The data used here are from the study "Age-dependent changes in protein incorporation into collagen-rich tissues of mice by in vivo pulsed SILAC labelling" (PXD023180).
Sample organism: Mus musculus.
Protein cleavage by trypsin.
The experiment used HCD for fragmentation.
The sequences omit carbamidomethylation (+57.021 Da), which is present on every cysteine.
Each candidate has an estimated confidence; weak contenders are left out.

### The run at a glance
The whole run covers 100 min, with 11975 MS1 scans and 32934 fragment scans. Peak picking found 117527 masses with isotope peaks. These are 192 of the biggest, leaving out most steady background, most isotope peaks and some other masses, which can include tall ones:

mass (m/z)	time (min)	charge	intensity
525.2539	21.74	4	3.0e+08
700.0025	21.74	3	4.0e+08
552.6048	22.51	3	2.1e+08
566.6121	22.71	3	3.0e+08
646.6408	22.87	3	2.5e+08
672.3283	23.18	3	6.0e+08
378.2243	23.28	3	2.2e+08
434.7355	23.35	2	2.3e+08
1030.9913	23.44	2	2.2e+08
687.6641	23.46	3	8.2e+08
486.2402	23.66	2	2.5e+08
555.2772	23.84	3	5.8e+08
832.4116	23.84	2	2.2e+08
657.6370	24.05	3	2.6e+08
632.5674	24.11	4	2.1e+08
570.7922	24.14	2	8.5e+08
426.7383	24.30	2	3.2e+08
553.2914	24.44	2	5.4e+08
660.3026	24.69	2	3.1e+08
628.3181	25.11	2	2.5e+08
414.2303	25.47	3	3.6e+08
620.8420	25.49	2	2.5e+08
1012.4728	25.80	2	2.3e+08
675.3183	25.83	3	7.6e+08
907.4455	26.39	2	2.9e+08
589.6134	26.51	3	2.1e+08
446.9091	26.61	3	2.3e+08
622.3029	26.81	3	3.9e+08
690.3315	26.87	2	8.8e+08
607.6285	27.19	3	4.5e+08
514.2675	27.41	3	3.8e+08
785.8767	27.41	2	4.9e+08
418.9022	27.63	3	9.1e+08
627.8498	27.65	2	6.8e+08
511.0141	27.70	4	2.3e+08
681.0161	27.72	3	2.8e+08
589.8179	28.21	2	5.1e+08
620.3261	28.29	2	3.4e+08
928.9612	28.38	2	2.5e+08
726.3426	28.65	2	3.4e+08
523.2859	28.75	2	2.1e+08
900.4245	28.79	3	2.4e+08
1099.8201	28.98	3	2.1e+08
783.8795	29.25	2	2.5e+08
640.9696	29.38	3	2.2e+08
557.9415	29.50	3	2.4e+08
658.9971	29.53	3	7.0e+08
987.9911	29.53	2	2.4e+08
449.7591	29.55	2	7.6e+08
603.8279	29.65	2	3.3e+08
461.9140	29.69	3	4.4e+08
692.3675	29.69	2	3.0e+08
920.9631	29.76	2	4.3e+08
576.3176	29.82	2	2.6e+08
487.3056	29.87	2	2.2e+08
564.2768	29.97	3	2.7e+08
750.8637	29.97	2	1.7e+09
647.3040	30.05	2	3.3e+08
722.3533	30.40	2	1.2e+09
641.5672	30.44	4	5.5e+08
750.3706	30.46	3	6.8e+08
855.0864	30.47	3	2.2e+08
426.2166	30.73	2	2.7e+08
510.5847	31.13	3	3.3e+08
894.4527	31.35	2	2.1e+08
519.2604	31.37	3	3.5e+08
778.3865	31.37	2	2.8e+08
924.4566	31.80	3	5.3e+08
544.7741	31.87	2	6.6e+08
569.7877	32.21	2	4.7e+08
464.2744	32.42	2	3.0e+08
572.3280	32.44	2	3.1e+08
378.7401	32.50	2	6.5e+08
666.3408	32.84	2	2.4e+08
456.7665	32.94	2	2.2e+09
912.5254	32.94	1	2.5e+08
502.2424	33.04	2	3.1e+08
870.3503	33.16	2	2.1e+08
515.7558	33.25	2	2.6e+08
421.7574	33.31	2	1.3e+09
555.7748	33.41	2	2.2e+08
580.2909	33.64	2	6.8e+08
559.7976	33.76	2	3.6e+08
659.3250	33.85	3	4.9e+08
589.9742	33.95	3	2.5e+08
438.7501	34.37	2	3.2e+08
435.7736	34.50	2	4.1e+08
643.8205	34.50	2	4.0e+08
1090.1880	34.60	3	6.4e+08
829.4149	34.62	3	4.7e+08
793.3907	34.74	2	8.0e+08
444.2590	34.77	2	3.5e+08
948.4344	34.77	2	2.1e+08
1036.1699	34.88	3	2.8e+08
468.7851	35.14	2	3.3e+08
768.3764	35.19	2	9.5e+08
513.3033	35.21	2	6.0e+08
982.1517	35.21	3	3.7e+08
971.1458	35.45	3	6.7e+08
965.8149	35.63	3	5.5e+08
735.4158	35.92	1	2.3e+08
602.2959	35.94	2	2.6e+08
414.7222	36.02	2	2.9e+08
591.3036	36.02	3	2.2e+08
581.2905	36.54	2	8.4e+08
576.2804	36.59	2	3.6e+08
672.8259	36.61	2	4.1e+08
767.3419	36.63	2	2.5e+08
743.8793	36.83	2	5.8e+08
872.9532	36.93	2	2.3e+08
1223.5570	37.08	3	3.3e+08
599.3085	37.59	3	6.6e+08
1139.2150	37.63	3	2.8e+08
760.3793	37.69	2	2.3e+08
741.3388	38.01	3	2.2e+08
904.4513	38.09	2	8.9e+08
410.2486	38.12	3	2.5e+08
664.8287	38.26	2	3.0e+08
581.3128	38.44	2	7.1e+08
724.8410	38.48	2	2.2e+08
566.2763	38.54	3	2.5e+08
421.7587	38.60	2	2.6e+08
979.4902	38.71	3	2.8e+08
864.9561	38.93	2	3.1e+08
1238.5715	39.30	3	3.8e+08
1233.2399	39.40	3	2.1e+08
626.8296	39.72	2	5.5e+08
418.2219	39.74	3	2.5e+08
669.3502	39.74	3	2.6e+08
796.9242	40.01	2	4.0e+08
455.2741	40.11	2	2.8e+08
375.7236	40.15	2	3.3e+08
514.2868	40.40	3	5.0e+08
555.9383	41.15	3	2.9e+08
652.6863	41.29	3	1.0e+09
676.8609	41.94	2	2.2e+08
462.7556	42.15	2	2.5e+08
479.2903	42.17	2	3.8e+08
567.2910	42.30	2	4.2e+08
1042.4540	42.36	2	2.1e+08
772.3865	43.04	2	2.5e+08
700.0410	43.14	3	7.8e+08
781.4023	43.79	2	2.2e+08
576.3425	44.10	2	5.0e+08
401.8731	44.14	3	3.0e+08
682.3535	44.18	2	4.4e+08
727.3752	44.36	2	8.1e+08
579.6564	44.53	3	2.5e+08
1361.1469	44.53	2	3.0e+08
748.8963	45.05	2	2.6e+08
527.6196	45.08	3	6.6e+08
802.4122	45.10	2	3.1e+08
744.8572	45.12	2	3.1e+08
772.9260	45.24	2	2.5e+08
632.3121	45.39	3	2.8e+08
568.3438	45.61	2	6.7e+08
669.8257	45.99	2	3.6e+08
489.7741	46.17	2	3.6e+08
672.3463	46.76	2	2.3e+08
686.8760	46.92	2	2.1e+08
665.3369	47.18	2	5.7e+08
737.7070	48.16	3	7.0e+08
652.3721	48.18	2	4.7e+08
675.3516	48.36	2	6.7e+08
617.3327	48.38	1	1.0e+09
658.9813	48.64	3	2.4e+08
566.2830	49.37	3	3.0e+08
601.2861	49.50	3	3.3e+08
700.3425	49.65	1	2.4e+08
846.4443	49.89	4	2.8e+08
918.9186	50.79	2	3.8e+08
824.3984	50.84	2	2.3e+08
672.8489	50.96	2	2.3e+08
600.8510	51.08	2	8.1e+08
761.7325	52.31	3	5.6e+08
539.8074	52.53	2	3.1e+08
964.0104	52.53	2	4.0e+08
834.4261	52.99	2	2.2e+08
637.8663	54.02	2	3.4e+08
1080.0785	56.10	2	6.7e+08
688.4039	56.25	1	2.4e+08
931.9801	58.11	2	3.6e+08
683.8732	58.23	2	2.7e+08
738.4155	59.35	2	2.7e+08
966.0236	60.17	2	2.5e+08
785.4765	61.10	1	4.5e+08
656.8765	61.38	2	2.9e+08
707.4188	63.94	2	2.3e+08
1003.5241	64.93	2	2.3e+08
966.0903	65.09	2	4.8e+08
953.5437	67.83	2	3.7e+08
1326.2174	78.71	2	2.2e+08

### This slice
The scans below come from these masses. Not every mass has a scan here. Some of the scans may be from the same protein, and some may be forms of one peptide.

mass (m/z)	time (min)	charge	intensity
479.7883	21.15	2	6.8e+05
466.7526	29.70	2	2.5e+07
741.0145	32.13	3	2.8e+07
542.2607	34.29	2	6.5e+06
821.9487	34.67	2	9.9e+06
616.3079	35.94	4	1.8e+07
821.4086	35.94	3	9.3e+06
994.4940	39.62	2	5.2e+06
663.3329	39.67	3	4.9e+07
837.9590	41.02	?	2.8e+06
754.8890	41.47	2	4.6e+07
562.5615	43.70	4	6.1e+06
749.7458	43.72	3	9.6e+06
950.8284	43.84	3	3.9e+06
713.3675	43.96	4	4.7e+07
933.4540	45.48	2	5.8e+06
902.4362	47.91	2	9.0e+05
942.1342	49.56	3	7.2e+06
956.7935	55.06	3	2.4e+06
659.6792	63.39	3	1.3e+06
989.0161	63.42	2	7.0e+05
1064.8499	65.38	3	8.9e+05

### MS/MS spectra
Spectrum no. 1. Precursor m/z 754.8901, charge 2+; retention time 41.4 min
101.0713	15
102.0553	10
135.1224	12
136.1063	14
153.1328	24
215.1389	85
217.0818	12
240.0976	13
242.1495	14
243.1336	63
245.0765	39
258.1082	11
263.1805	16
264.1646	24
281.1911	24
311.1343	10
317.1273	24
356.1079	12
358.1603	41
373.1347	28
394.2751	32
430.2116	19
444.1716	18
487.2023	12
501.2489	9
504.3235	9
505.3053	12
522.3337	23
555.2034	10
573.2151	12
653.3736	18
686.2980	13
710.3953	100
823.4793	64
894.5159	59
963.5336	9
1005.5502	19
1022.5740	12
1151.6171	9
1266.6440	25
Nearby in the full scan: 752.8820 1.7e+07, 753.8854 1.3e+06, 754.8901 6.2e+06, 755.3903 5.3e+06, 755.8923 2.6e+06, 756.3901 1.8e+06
First choice: IEDEQALGMQLQK(+6)
Posterior probability: 99%
Protein: Myosin-1 (Myh1, Q5SX40) (or a close relative)
Annotated peaks:
101.0713	15	imm Q
102.0553	10	imm E
135.1224	12	y1-H2O
136.1063	14	y1-NH3
153.1328	24	y1
215.1389	85	a2
217.0818	12	ED-CO internal
240.0976	13	EQ-H2O internal
242.1495	14	QL internal
243.1336	63	b2
245.0765	39	ED internal
258.1082	11	EQ internal
263.1805	16	y2-H2O
264.1646	24	y2-NH3
281.1911	24	y2
311.1343	10	?
317.1273	24	GMQ internal
356.1079	12	?
358.1603	41	b3
373.1347	28	DEQ internal
394.2751	32	y3
430.2116	19	LGMQ internal
444.1716	18	DEQA internal
487.2023	12	b4
501.2489	9	MQLQ internal
504.3235	9	y4-H2O
505.3053	12	y4-NH3
522.3337	23	y4
555.2034	10	?
573.2151	12	?
653.3736	18	y5
686.2980	13	b6
710.3953	100	y6
823.4793	64	y7
894.5159	59	y8
963.5336	9	?
1005.5502	19	y9-NH3
1022.5740	12	y9
1151.6171	9	y10
1266.6440	25	y11

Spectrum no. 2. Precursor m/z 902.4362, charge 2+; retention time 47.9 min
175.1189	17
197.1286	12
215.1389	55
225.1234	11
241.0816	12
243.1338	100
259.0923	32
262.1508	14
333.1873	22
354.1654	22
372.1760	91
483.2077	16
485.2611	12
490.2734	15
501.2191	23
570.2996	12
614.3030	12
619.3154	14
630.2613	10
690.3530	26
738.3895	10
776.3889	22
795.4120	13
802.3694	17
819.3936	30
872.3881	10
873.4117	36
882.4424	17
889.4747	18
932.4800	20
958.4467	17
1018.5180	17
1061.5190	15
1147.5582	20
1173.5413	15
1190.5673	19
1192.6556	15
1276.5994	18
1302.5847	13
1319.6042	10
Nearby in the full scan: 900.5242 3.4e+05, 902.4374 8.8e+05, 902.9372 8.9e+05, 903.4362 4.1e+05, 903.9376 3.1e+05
First choice: IEELEEEIEAER(cit)ASR
Posterior probability: 90%
Protein: Myosin-1 (Myh1, Q5SX40) (or a close relative)
Annotated peaks:
175.1189	17	y1
197.1286	12	?
215.1389	55	a2
225.1234	11	b2-H2O
241.0816	12	EE-H2O internal
243.1338	100	b2
259.0923	32	EE internal
262.1508	14	y2
333.1873	22	y3
354.1654	22	b3-H2O
372.1760	91	b3
483.2077	16	?
485.2611	12	b4
490.2734	15	y4
501.2191	23	EELE internal
570.2996	12	?
614.3030	12	b5
619.3154	14	y5
630.2613	10	?
690.3530	26	y6
738.3895	10	?
776.3889	22	?
795.4120	13	?
802.3694	17	y7-NH3
819.3936	30	y7
872.3881	10	b7
873.4117	36	?
882.4424	17	?
889.4747	18	?
932.4800	20	y8
958.4467	17	?
1018.5180	17	?
1061.5190	15	y9
1147.5582	20	?
1173.5413	15	y10-NH3
1190.5673	19	y10
1192.6556	15	?
1276.5994	18	?
1302.5847	13	y11-NH3
1319.6042	10	y11

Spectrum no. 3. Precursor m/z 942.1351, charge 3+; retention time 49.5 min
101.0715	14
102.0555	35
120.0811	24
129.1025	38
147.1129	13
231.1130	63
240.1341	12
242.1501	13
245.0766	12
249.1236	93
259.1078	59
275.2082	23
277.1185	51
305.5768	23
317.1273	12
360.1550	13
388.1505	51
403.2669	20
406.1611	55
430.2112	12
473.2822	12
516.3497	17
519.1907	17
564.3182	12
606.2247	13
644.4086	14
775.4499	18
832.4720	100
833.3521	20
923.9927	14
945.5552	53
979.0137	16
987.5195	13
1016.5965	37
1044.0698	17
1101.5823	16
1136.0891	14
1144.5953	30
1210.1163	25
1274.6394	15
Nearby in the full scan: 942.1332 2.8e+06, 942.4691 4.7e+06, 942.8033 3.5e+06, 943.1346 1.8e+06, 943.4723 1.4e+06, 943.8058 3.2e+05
First choice: EFEMSNLQSKIEDEQALGMQLQKK
Posterior probability: 99%
Protein: Myosin-1 (Myh1, Q5SX40) (or a close relative)
Annotated peaks:
101.0715	14	imm Q
102.0555	35	a1
120.0811	24	imm F
129.1025	38	y1-H2O
147.1129	13	y1
231.1130	63	?
240.1341	12	?
242.1501	13	LQ internal
245.0766	12	ED internal
249.1236	93	a2
259.1078	59	b2-H2O
275.2082	23	y2
277.1185	51	b2
305.5768	23	?
317.1273	12	GMQ internal
360.1550	13	?
388.1505	51	b3-H2O
403.2669	20	y3
406.1611	55	b3
430.2112	12	LGMQ internal
473.2822	12	y8^2+
516.3497	17	y4
519.1907	17	b4-H2O
564.3182	12	y10-NH3^2+
606.2247	13	b5-H2O
644.4086	14	y5
775.4499	18	y6
832.4720	100	y7
833.3521	20	b7-H2O
923.9927	14	?
945.5552	53	y8
979.0137	16	y17-NH3^2+
987.5195	13	y17^2+
1016.5965	37	y9
1044.0698	17	y18^2+
1101.5823	16	?
1136.0891	14	y20-NH3^2+
1144.5953	30	y20^2+
1210.1163	25	y21^2+
1274.6394	15	y22^2+

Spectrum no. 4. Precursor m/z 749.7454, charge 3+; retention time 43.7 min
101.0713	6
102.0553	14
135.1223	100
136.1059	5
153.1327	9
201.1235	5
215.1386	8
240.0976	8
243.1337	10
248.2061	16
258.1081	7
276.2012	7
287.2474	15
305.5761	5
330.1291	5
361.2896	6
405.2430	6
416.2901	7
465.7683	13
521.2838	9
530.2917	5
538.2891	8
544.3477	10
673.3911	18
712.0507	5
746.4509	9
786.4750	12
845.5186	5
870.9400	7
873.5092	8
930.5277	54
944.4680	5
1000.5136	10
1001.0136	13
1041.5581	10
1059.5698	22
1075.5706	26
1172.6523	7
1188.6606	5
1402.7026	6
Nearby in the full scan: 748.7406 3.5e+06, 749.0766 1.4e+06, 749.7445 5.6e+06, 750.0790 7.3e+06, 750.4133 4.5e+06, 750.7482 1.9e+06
First choice: IK(+6)LEQQVDDLEGSLEQEK(+6)K(+6)
Posterior probability: 99%
Protein: Myosin-1 (Myh1, Q5SX40) (or a close relative)
Annotated peaks:
101.0713	6	imm Q
102.0553	14	imm E
135.1223	100	y1-H2O
136.1059	5	y1-NH3
153.1327	9	y1
201.1235	5	SL internal
215.1386	8	LE-CO internal
240.0976	8	EQ-H2O internal
243.1337	10	LE internal
248.2061	16	b2
258.1081	7	EQ internal
276.2012	7	?
287.2474	15	y2
305.5761	5	?
330.1291	5	VDD internal
361.2896	6	b3
405.2430	6	?
416.2901	7	y3
465.7683	13	y8^2+
521.2838	9	y9-H2O^2+
530.2917	5	y9^2+
538.2891	8	b9^2+
544.3477	10	y4
673.3911	18	y5
712.0507	5	y18^3+
746.4509	9	b6
786.4750	12	y6
845.5186	5	b7
870.9400	7	y15-NH3^2+
873.5092	8	y7
930.5277	54	y8
944.4680	5	?
1000.5136	10	y17^2+
1001.0136	13	y17^2+ iso1
1041.5581	10	y9-H2O
1059.5698	22	y9
1075.5706	26	b9
1172.6523	7	y10
1188.6606	5	b10
1402.7026	6	y12

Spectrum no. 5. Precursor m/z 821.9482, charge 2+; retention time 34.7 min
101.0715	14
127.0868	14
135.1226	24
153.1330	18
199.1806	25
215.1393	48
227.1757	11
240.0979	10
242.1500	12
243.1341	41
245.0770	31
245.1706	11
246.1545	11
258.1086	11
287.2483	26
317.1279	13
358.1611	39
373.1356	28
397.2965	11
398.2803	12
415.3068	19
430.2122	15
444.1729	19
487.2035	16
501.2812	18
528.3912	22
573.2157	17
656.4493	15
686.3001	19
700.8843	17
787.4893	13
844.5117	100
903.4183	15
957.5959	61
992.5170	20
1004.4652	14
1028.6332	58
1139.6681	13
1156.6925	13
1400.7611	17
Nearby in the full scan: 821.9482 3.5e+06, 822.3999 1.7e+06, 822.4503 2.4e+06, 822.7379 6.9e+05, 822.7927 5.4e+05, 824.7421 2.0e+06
Compared with scan 1, this peptide measures about 134.12 Da heavier. The peaks in common include that scan's b2, b3, b4, b6 and y1. Moved by the same mass: scan 1's y2 to 415.3068 (y3 here), y3 to 528.3912 (y4 here), y4 to 656.4493 (y5 here), y5 to 787.4893 (y6 here), y6 to 844.5117 (y7 here).
First choice: IEDEQALGMQLQK(+6)K(+6)
Posterior probability: 99%
Protein: Myosin-1 (Myh1, Q5SX40) (or a close relative)
Annotated peaks:
101.0715	14	imm Q
127.0868	14	?
135.1226	24	y1-H2O
153.1330	18	y1
199.1806	25	?
215.1393	48	a2
227.1757	11	?
240.0979	10	EQ-H2O internal
242.1500	12	QL internal
243.1341	41	b2
245.0770	31	ED internal
245.1706	11	?
246.1545	11	?
258.1086	11	EQ internal
287.2483	26	y2
317.1279	13	GMQ internal
358.1611	39	b3
373.1356	28	DEQ internal
397.2965	11	y3-H2O
398.2803	12	y3-NH3
415.3068	19	y3
430.2122	15	LGMQ internal
444.1729	19	DEQA internal
487.2035	16	b4
501.2812	18	?
528.3912	22	y4
573.2157	17	?
656.4493	15	y5
686.3001	19	b6
700.8843	17	y12^2+
787.4893	13	y6
844.5117	100	y7
903.4183	15	?
957.5959	61	y8
992.5170	20	?
1004.4652	14	?
1028.6332	58	y9
1139.6681	13	y10-NH3
1156.6925	13	y10
1400.7611	17	y12

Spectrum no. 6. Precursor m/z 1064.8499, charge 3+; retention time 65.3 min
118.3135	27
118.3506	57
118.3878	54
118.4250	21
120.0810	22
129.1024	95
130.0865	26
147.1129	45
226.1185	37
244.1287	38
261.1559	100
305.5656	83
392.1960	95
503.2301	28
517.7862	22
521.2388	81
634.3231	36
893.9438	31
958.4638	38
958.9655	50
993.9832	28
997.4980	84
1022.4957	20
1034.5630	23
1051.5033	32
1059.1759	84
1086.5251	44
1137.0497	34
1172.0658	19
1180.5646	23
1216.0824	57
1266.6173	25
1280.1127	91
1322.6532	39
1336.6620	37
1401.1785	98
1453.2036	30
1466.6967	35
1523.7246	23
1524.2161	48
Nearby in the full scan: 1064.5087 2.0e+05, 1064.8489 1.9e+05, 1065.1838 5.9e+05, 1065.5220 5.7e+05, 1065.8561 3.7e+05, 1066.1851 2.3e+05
First choice: SDLSRELEEISERLEEAGGATSAQIEMNK
Posterior probability: 90%
Protein: Myosin-1 (Myh1, Q5SX40) (or a close relative)
Annotated peaks:
118.3135	27	?
118.3506	57	?
118.3878	54	?
118.4250	21	?
120.0810	22	?
129.1024	95	y1-H2O
130.0865	26	y1-NH3
147.1129	45	y1
226.1185	37	?
244.1287	38	y2-NH3
261.1559	100	y2
305.5656	83	?
392.1960	95	y3
503.2301	28	y4-H2O
517.7862	22	?
521.2388	81	y4
634.3231	36	y5
893.9438	31	b15^2+
958.4638	38	b16^2+
958.9655	50	b16^2+ iso1
993.9832	28	b17^2+
997.4980	84	y27^3+
1022.4957	20	b18^2+
1034.5630	23	?
1051.5033	32	?
1059.1759	84	precursor-NH3^3+
1086.5251	44	b20^2+
1137.0497	34	b21^2+
1172.0658	19	?
1180.5646	23	b22^2+
1216.0824	57	b23^2+
1266.6173	25	?
1280.1127	91	b24^2+
1322.6532	39	?
1336.6620	37	b25^2+
1401.1785	98	b26^2+
1453.2036	30	?
1466.6967	35	b27^2+
1523.7246	23	b28^2+
1524.2161	48	b28^2+ iso1

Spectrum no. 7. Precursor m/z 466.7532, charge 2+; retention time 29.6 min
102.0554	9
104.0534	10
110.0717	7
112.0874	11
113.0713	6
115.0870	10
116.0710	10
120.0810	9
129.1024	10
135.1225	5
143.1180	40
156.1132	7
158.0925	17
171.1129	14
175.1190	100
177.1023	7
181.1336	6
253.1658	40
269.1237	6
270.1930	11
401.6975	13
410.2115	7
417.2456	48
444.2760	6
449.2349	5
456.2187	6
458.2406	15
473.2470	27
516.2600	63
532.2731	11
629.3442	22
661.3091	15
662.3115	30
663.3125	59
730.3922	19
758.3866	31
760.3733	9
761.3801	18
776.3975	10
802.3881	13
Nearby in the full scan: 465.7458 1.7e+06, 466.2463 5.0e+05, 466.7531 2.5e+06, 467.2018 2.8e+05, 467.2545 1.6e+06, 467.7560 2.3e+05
First choice: LRMDLER
Posterior probability: 50%
Not ruled out: IRMDLER (50%)
Protein: Myosin-1 (Myh1, Q5SX40) (or a close relative)
Annotated peaks (first sequence):
102.0554	9	imm E
104.0534	10	imm M
110.0717	7	?
112.0874	11	imm R-NH3
113.0713	6	?
115.0870	10	?
116.0710	10	?
120.0810	9	?
129.1024	10	?
135.1225	5	?
143.1180	40	?
156.1132	7	?
158.0925	17	y1-NH3
171.1129	14	?
175.1190	100	y1
177.1023	7	?
181.1336	6	?
253.1658	40	b2-NH3
269.1237	6	?
270.1930	11	b2
401.6975	13	y6-NH3^2+
410.2115	7	y6^2+
417.2456	48	y3
444.2760	6	?
449.2349	5	?
456.2187	6	?
458.2406	15	precursor-NH3^2+
473.2470	27	?
516.2600	63	b4
532.2731	11	y4
629.3442	22	b5
661.3091	15	?
662.3115	30	?
663.3125	59	y5
730.3922	19	a6
758.3866	31	b6
760.3733	9	?
761.3801	18	?
776.3975	10	?
802.3881	13	y6-NH3

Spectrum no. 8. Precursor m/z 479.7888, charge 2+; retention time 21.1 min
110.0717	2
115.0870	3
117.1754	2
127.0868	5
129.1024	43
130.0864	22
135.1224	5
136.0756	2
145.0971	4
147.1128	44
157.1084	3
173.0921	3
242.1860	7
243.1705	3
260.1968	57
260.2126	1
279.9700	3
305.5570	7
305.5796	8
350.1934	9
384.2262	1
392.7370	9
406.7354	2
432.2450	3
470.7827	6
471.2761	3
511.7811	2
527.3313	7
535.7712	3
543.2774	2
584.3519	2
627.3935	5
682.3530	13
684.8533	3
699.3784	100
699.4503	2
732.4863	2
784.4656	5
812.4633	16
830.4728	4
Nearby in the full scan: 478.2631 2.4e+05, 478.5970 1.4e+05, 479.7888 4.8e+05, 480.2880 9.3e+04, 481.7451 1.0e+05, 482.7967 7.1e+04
First choice: RKLEGDLK
Posterior probability: 99%
Protein: Myosin-1 (Myh1, Q5SX40) (or a close relative)
Annotated peaks:
110.0717	2	?
115.0870	3	?
117.1754	2	?
127.0868	5	?
129.1024	43	y1-H2O
130.0864	22	y1-NH3
135.1224	5	?
136.0756	2	?
145.0971	4	?
147.1128	44	y1
157.1084	3	?
173.0921	3	?
242.1860	7	y2-H2O
243.1705	3	y2-NH3
260.1968	57	y2
260.2126	1	?
279.9700	3	?
305.5570	7	?
305.5796	8	?
350.1934	9	b6^2+
384.2262	1	?
392.7370	9	?
406.7354	2	b7^2+
432.2450	3	y4
470.7827	6	precursor-H2O^2+
471.2761	3	precursor-NH3^2+
511.7811	2	?
527.3313	7	b4
535.7712	3	?
543.2774	2	y5-H2O
584.3519	2	b5
627.3935	5	?
682.3530	13	b6-NH3
684.8533	3	?
699.3784	100	b6
699.4503	2	?
732.4863	2	?
784.4656	5	a7
812.4633	16	b7
830.4728	4	?

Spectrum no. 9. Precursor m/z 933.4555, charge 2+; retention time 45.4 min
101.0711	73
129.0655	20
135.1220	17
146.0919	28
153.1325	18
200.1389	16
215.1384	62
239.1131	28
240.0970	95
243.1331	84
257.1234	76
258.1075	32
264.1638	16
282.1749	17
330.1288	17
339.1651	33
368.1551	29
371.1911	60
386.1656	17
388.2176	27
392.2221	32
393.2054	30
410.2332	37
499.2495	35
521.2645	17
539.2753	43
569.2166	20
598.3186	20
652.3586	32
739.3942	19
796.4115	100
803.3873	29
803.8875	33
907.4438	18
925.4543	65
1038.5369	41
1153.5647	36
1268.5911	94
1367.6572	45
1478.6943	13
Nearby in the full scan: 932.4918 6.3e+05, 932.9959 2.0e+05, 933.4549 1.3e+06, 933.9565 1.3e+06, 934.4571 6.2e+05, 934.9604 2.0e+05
First choice: LEQQVDDLEGSLEQEK(+6)
Posterior probability: 99%
Protein: Myosin-1 (Myh1, Q5SX40) (or a close relative)
Annotated peaks:
101.0711	73	imm Q
129.0655	20	?
135.1220	17	y1-H2O
146.0919	28	?
153.1325	18	y1
200.1389	16	?
215.1384	62	a2
239.1131	28	?
240.0970	95	EQ-H2O internal
243.1331	84	b2
257.1234	76	QQ internal
258.1075	32	EQ internal
264.1638	16	y2-H2O
282.1749	17	y2
330.1288	17	VDD internal
339.1651	33	?
368.1551	29	EQQ-H2O internal
371.1911	60	b3
386.1656	17	EQQ internal
388.2176	27	?
392.2221	32	y3-H2O
393.2054	30	y3-NH3
410.2332	37	y3
499.2495	35	b4
521.2645	17	y4-H2O
539.2753	43	y4
569.2166	20	?
598.3186	20	b5
652.3586	32	y5
739.3942	19	y6
796.4115	100	y7
803.3873	29	y14-H2O^2+
803.8875	33	y14-H2O^2+ iso1
907.4438	18	y8-H2O
925.4543	65	y8
1038.5369	41	y9
1153.5647	36	y10
1268.5911	94	y11
1367.6572	45	y12
1478.6943	13	y13-NH3

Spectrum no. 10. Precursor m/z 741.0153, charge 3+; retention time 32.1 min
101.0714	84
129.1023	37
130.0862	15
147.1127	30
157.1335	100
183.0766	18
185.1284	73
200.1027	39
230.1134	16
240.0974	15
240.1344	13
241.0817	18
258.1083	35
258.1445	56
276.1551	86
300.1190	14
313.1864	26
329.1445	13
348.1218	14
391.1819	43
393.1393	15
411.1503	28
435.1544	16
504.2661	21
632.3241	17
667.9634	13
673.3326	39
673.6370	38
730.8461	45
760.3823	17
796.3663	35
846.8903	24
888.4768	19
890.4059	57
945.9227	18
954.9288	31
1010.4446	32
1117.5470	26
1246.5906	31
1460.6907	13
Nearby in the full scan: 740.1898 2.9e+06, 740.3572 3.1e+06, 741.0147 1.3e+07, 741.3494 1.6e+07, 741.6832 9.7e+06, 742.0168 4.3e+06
First choice: LAQESTMDVENDKQQLDEK
Posterior probability: 99%
Protein: Myosin-1 (Myh1, Q5SX40)
Annotated peaks:
101.0714	84	imm Q
129.1023	37	y1-H2O
130.0862	15	y1-NH3
147.1127	30	y1
157.1335	100	a2
183.0766	18	?
185.1284	73	b2
200.1027	39	AQ internal
230.1134	16	QE-CO internal
240.0974	15	QE-H2O internal
240.1344	13	?
241.0817	18	?
258.1083	35	QE internal
258.1445	56	y2-H2O
276.1551	86	y2
300.1190	14	?
313.1864	26	b3
329.1445	13	AQE internal
348.1218	14	TMD internal
391.1819	43	y3
393.1393	15	?
411.1503	28	?
435.1544	16	STMD internal
504.2661	21	y4
632.3241	17	y5
667.9634	13	?
673.3326	39	y11^2+
673.6370	38	?
730.8461	45	y12^2+
760.3823	17	y6
796.3663	35	y13^2+
846.8903	24	y14^2+
888.4768	19	y7
890.4059	57	y15^2+
945.9227	18	y16-H2O^2+
954.9288	31	y16^2+
1010.4446	32	y17-NH3^2+
1117.5470	26	y9
1246.5906	31	y10
1460.6907	13	y12

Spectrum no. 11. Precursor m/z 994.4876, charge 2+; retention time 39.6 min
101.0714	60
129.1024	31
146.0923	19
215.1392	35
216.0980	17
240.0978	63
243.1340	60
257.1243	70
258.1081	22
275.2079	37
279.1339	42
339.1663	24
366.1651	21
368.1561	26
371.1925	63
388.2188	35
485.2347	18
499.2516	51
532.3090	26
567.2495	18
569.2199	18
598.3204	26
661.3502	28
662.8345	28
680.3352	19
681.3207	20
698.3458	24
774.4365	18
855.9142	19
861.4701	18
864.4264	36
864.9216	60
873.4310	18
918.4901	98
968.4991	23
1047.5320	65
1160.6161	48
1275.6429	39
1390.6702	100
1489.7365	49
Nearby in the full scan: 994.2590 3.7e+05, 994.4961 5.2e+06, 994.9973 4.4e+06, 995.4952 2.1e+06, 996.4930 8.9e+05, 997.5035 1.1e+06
Relative to scan 9, the neutral mass is about 122.06 Da heavier. Recurring here: that scan's b2, b3, b4 and b5. Moved by the same mass: that scan's y3 to 532.3090 (y4 here), y4 to 661.3502 (y5 here), y5 to 774.4365 (y6 here), y6 to 861.4701 (y7 here), y7 to 918.4901 (y8 here).
First choice: LEQQVDDLEGSLEQEKK
Posterior probability: 90%
Protein: Myosin-1 (Myh1, Q5SX40) (or a close relative)
Annotated peaks:
101.0714	60	imm Q
129.1024	31	y1-H2O
146.0923	19	?
215.1392	35	a2
216.0980	17	?
240.0978	63	EQ-H2O internal
243.1340	60	b2
257.1243	70	QQ internal
258.1081	22	EQ internal
275.2079	37	y2
279.1339	42	?
339.1663	24	?
366.1651	21	?
368.1561	26	?
371.1925	63	b3
388.2188	35	?
485.2347	18	EQQV internal
499.2516	51	b4
532.3090	26	y4
567.2495	18	?
569.2199	18	?
598.3204	26	b5
661.3502	28	y5
662.8345	28	?
680.3352	19	?
681.3207	20	?
698.3458	24	?
774.4365	18	y6
855.9142	19	?
861.4701	18	y7
864.4264	36	y15-H2O^2+
864.9216	60	y15-NH3^2+
873.4310	18	y15^2+
918.4901	98	y8
968.4991	23	?
1047.5320	65	y9
1160.6161	48	y10
1275.6429	39	y11
1390.6702	100	y12
1489.7365	49	y13

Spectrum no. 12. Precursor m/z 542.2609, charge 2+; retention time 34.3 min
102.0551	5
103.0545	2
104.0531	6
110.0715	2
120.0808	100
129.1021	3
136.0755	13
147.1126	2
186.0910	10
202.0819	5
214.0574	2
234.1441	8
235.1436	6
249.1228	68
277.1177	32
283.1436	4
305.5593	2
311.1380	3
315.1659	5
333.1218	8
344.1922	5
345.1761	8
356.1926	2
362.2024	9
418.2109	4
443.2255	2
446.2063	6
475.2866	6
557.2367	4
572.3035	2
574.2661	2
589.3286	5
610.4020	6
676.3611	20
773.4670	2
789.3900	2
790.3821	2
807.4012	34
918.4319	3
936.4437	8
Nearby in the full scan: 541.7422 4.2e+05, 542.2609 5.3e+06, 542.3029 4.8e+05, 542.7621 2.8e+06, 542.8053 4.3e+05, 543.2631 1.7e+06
First choice: FEMSNLQSK
Posterior probability: 99%
Protein: Myosin-1 (Myh1, Q5SX40) (or a close relative)
Annotated peaks:
102.0551	5	imm E
103.0545	2	?
104.0531	6	imm M
110.0715	2	?
120.0808	100	imm F
129.1021	3	y1-H2O
136.0755	13	?
147.1126	2	y1
186.0910	10	?
202.0819	5	SN internal
214.0574	2	?
234.1441	8	y2
235.1436	6	?
249.1228	68	a2
277.1177	32	b2
283.1436	4	?
305.5593	2	?
311.1380	3	?
315.1659	5	SNL internal
333.1218	8	MSN internal
344.1922	5	y3-H2O
345.1761	8	y3-NH3
356.1926	2	NLQ internal
362.2024	9	y3
418.2109	4	?
443.2255	2	SNLQ internal
446.2063	6	MSNL internal
475.2866	6	y4
557.2367	4	?
572.3035	2	y5-NH3
574.2661	2	?
589.3286	5	y5
610.4020	6	?
676.3611	20	y6
773.4670	2	?
789.3900	2	y7-H2O
790.3821	2	y7-NH3
807.4012	34	y7
918.4319	3	y8-H2O
936.4437	8	y8

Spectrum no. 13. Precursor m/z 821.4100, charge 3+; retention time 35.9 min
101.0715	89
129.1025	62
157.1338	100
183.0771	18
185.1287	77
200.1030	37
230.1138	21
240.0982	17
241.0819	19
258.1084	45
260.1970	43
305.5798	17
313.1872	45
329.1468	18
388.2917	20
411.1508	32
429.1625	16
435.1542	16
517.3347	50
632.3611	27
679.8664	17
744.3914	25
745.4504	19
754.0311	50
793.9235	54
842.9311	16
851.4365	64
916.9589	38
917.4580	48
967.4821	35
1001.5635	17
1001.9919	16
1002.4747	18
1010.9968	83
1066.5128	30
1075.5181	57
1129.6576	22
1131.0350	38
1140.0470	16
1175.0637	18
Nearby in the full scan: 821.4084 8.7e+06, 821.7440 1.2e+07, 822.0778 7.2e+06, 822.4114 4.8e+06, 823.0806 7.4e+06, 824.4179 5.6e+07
Compared with scan 10, the neutral mass is about 241.18 Da heavier. The peaks in common include that scan's b2 and b3. Shifted by that mass: scan 10's y1 to 388.2917 (y3 here), y2 to 517.3347 (y4 here), y3 to 632.3611 (y5 here), y4 to 745.4504 (y6 here), y6 to 1001.5635 (y8 here).
First choice: LAQESTMDVENDKQQLDEKLK
Posterior probability: 99%
Protein: Myosin-1 (Myh1, Q5SX40)
Annotated peaks:
101.0715	89	imm Q
129.1025	62	y1-H2O
157.1338	100	a2
183.0771	18	?
185.1287	77	b2
200.1030	37	AQ internal
230.1138	21	QE-CO internal
240.0982	17	QE-H2O internal
241.0819	19	?
258.1084	45	QE internal
260.1970	43	y2
305.5798	17	?
313.1872	45	b3
329.1468	18	AQE internal
388.2917	20	y3
411.1508	32	?
429.1625	16	?
435.1542	16	STMD internal
517.3347	50	y4
632.3611	27	y5
679.8664	17	y11^2+
744.3914	25	y12^2+
745.4504	19	y6
754.0311	50	?
793.9235	54	y13^2+
842.9311	16	y14-NH3^2+
851.4365	64	y14^2+
916.9589	38	y15^2+
917.4580	48	y15^2+ iso1
967.4821	35	y16^2+
1001.5635	17	y8
1001.9919	16	y17-H2O^2+
1002.4747	18	y17-NH3^2+
1010.9968	83	y17^2+
1066.5128	30	y18-H2O^2+
1075.5181	57	y18^2+
1129.6576	22	y9
1131.0350	38	y19-NH3^2+
1140.0470	16	?
1175.0637	18	y20^2+

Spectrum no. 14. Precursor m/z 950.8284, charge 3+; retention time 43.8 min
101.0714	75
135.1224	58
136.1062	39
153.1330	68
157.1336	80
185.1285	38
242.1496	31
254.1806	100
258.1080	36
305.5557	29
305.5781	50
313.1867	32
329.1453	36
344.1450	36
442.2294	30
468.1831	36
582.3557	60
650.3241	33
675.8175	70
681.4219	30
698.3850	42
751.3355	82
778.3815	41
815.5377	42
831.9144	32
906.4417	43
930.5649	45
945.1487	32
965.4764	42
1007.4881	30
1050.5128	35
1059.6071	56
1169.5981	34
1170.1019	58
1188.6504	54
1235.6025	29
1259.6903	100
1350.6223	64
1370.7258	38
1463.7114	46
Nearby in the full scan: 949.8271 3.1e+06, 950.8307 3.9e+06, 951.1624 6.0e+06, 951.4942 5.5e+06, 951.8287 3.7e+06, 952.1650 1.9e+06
First choice: ALQEAHQQTLDDLQAEEDK(+6)VNTLTK(+6)
Posterior probability: 90%
Protein: Myosin-1 (Myh1, Q5SX40) (or a close relative)
Annotated peaks:
101.0714	75	imm Q
135.1224	58	y1-H2O
136.1062	39	y1-NH3
153.1330	68	y1
157.1336	80	a2
185.1285	38	b2
242.1496	31	LQ internal
254.1806	100	y2
258.1080	36	QE internal
305.5557	29	?
305.5781	50	?
313.1867	32	b3
329.1453	36	QEA internal
344.1450	36	LDD internal
442.2294	30	b4
468.1831	36	?
582.3557	60	y5
650.3241	33	b6
675.8175	70	b12^2+
681.4219	30	y6
698.3850	42	?
751.3355	82	?
778.3815	41	b7
815.5377	42	y7
831.9144	32	b15^2+
906.4417	43	b8
930.5649	45	y8
945.1487	32	precursor-NH3^3+
965.4764	42	?
1007.4881	30	b9
1050.5128	35	?
1059.6071	56	y9
1169.5981	34	y20^2+
1170.1019	58	y20^2+ iso1
1188.6504	54	y10
1235.6025	29	b11
1259.6903	100	y11
1350.6223	64	b12
1370.7258	38	y12-NH3
1463.7114	46	b13

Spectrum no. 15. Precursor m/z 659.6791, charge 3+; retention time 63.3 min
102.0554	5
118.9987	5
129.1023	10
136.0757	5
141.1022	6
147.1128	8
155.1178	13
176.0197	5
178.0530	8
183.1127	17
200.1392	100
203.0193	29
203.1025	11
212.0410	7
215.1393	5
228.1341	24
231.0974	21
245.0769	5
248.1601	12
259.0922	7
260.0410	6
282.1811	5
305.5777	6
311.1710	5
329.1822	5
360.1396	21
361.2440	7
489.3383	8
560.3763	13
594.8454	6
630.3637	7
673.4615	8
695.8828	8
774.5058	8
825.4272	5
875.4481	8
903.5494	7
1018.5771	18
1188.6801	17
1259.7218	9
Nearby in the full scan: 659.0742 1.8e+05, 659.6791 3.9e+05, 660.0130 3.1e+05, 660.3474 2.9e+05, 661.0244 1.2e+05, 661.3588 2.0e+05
First choice: NLTEEMAGLDETIAKLTK
Posterior probability: 99%
Protein: Myosin-1 (Myh1, Q5SX40) (or a close relative)
Annotated peaks:
102.0554	5	imm E
118.9987	5	?
129.1023	10	y1-H2O
136.0757	5	?
141.1022	6	?
147.1128	8	y1
155.1178	13	?
176.0197	5	?
178.0530	8	?
183.1127	17	?
200.1392	100	a2
203.0193	29	?
203.1025	11	TE-CO internal
212.0410	7	?
215.1393	5	LT internal
228.1341	24	b2
231.0974	21	TE internal
245.0769	5	DE internal
248.1601	12	y2
259.0922	7	EE internal
260.0410	6	?
282.1811	5	?
305.5777	6	?
311.1710	5	b3-H2O
329.1822	5	b3
360.1396	21	TEE internal
361.2440	7	y3
489.3383	8	y4
560.3763	13	y5
594.8454	6	y11^2+
630.3637	7	y12^2+
673.4615	8	y6
695.8828	8	y13^2+
774.5058	8	y7
825.4272	5	?
875.4481	8	y16^2+
903.5494	7	y8
1018.5771	18	y9
1188.6801	17	y11
1259.7218	9	y12

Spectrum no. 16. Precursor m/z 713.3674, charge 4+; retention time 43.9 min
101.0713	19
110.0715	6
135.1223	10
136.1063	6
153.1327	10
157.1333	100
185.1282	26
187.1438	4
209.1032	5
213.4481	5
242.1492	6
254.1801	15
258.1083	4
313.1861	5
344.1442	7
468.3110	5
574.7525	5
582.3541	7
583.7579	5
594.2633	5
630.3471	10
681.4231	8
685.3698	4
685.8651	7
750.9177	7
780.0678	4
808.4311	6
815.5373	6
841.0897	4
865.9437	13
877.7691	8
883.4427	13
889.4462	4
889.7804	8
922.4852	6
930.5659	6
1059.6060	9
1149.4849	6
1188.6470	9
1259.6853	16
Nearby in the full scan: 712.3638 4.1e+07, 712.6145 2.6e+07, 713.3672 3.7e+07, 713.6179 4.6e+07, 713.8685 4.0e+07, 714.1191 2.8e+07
The same neutral mass as scan 14, in a different charge state and at about the same time. The peaks in common include scan 14's y2, y5, y6, y7, y8, y9, y10 and y11.
First choice: ALQEAHQQTLDDLQAEEDK(+6)VNTLTK(+6)
Posterior probability: 99%
Protein: Myosin-1 (Myh1, Q5SX40) (or a close relative)
Annotated peaks:
101.0713	19	imm Q
110.0715	6	imm H
135.1223	10	y1-H2O
136.1063	6	y1-NH3
153.1327	10	y1
157.1333	100	a2
185.1282	26	b2
187.1438	4	?
209.1032	5	AH internal
213.4481	5	?
242.1492	6	LQ internal
254.1801	15	y2
258.1083	4	QE internal
313.1861	5	b3
344.1442	7	LDD internal
468.3110	5	y4
574.7525	5	?
582.3541	7	y5
583.7579	5	?
594.2633	5	?
630.3471	10	y11^2+
681.4231	8	y6
685.3698	4	y12-H2O^2+
685.8651	7	y12-NH3^2+
750.9177	7	y13^2+
780.0678	4	y20^3+
808.4311	6	y14^2+
815.5373	6	y7
841.0897	4	?
865.9437	13	y15^2+
877.7691	8	?
883.4427	13	?
889.4462	4	y23^3+
889.7804	8	y23^3+ iso1
922.4852	6	y16^2+
930.5659	6	y8
1059.6060	9	y9
1149.4849	6	?
1188.6470	9	y10
1259.6853	16	y11

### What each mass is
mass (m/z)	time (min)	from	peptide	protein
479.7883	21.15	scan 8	RKLEGDLK	Myh1 (or a close relative)
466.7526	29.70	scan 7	LRMDLER (I or L uncertain)	Myh1 (or a close relative)
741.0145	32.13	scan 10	LAQESTMDVENDKQQLDEK	Myh1
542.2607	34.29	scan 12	FEMSNLQSK	Myh1 (or a close relative)
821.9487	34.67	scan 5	IEDEQALGMQLQK(+6)K(+6)	Myh1 (or a close relative)
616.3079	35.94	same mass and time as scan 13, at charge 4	LAQESTMDVENDKQQLDEKLK	Myh1
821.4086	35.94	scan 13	LAQESTMDVENDKQQLDEKLK	Myh1
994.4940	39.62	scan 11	LEQQVDDLEGSLEQEKK	Myh1 (or a close relative)
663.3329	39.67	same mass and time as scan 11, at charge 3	LEQQVDDLEGSLEQEKK	Myh1 (or a close relative)
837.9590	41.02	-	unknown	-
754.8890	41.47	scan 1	IEDEQALGMQLQK(+6)	Myh1 (or a close relative)
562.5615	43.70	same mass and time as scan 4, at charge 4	IK(+6)LEQQVDDLEGSLEQEK(+6)K(+6)	Myh1 (or a close relative)
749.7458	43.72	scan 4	IK(+6)LEQQVDDLEGSLEQEK(+6)K(+6)	Myh1 (or a close relative)
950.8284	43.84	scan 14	ALQEAHQQTLDDLQAEEDK(+6)VNTLTK(+6)	Myh1 (or a close relative)
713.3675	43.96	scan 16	ALQEAHQQTLDDLQAEEDK(+6)VNTLTK(+6)	Myh1 (or a close relative)
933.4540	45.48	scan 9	LEQQVDDLEGSLEQEK(+6)	Myh1 (or a close relative)
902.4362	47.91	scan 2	IEELEEEIEAER(cit)ASR	Myh1 (or a close relative)
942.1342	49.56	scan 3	EFEMSNLQSKIEDEQALGMQLQKK	Myh1 (or a close relative)
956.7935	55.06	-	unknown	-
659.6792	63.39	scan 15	NLTEEMAGLDETIAKLTK	Myh1 (or a close relative)
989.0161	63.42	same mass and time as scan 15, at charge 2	NLTEEMAGLDETIAKLTK	Myh1 (or a close relative)
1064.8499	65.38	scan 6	SDLSRELEEISERLEEAGGATSAQIEMNK	Myh1 (or a close relative)

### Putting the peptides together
- Scans 1, 2, 3, 4, 5, 6, 7, 8, 9, 10, 11, 12, 13, 14, 15 and 16: 15 peptides of Myosin-1 (Myh1, Q5SX40). These scans cover residues 984-1001, 1005-1029, 1032-1057, 1060-1088, 1091-1114, 1122-1136 and 1144-1172 of its 1942 residues. 13 of the peptides could also come from a close relative.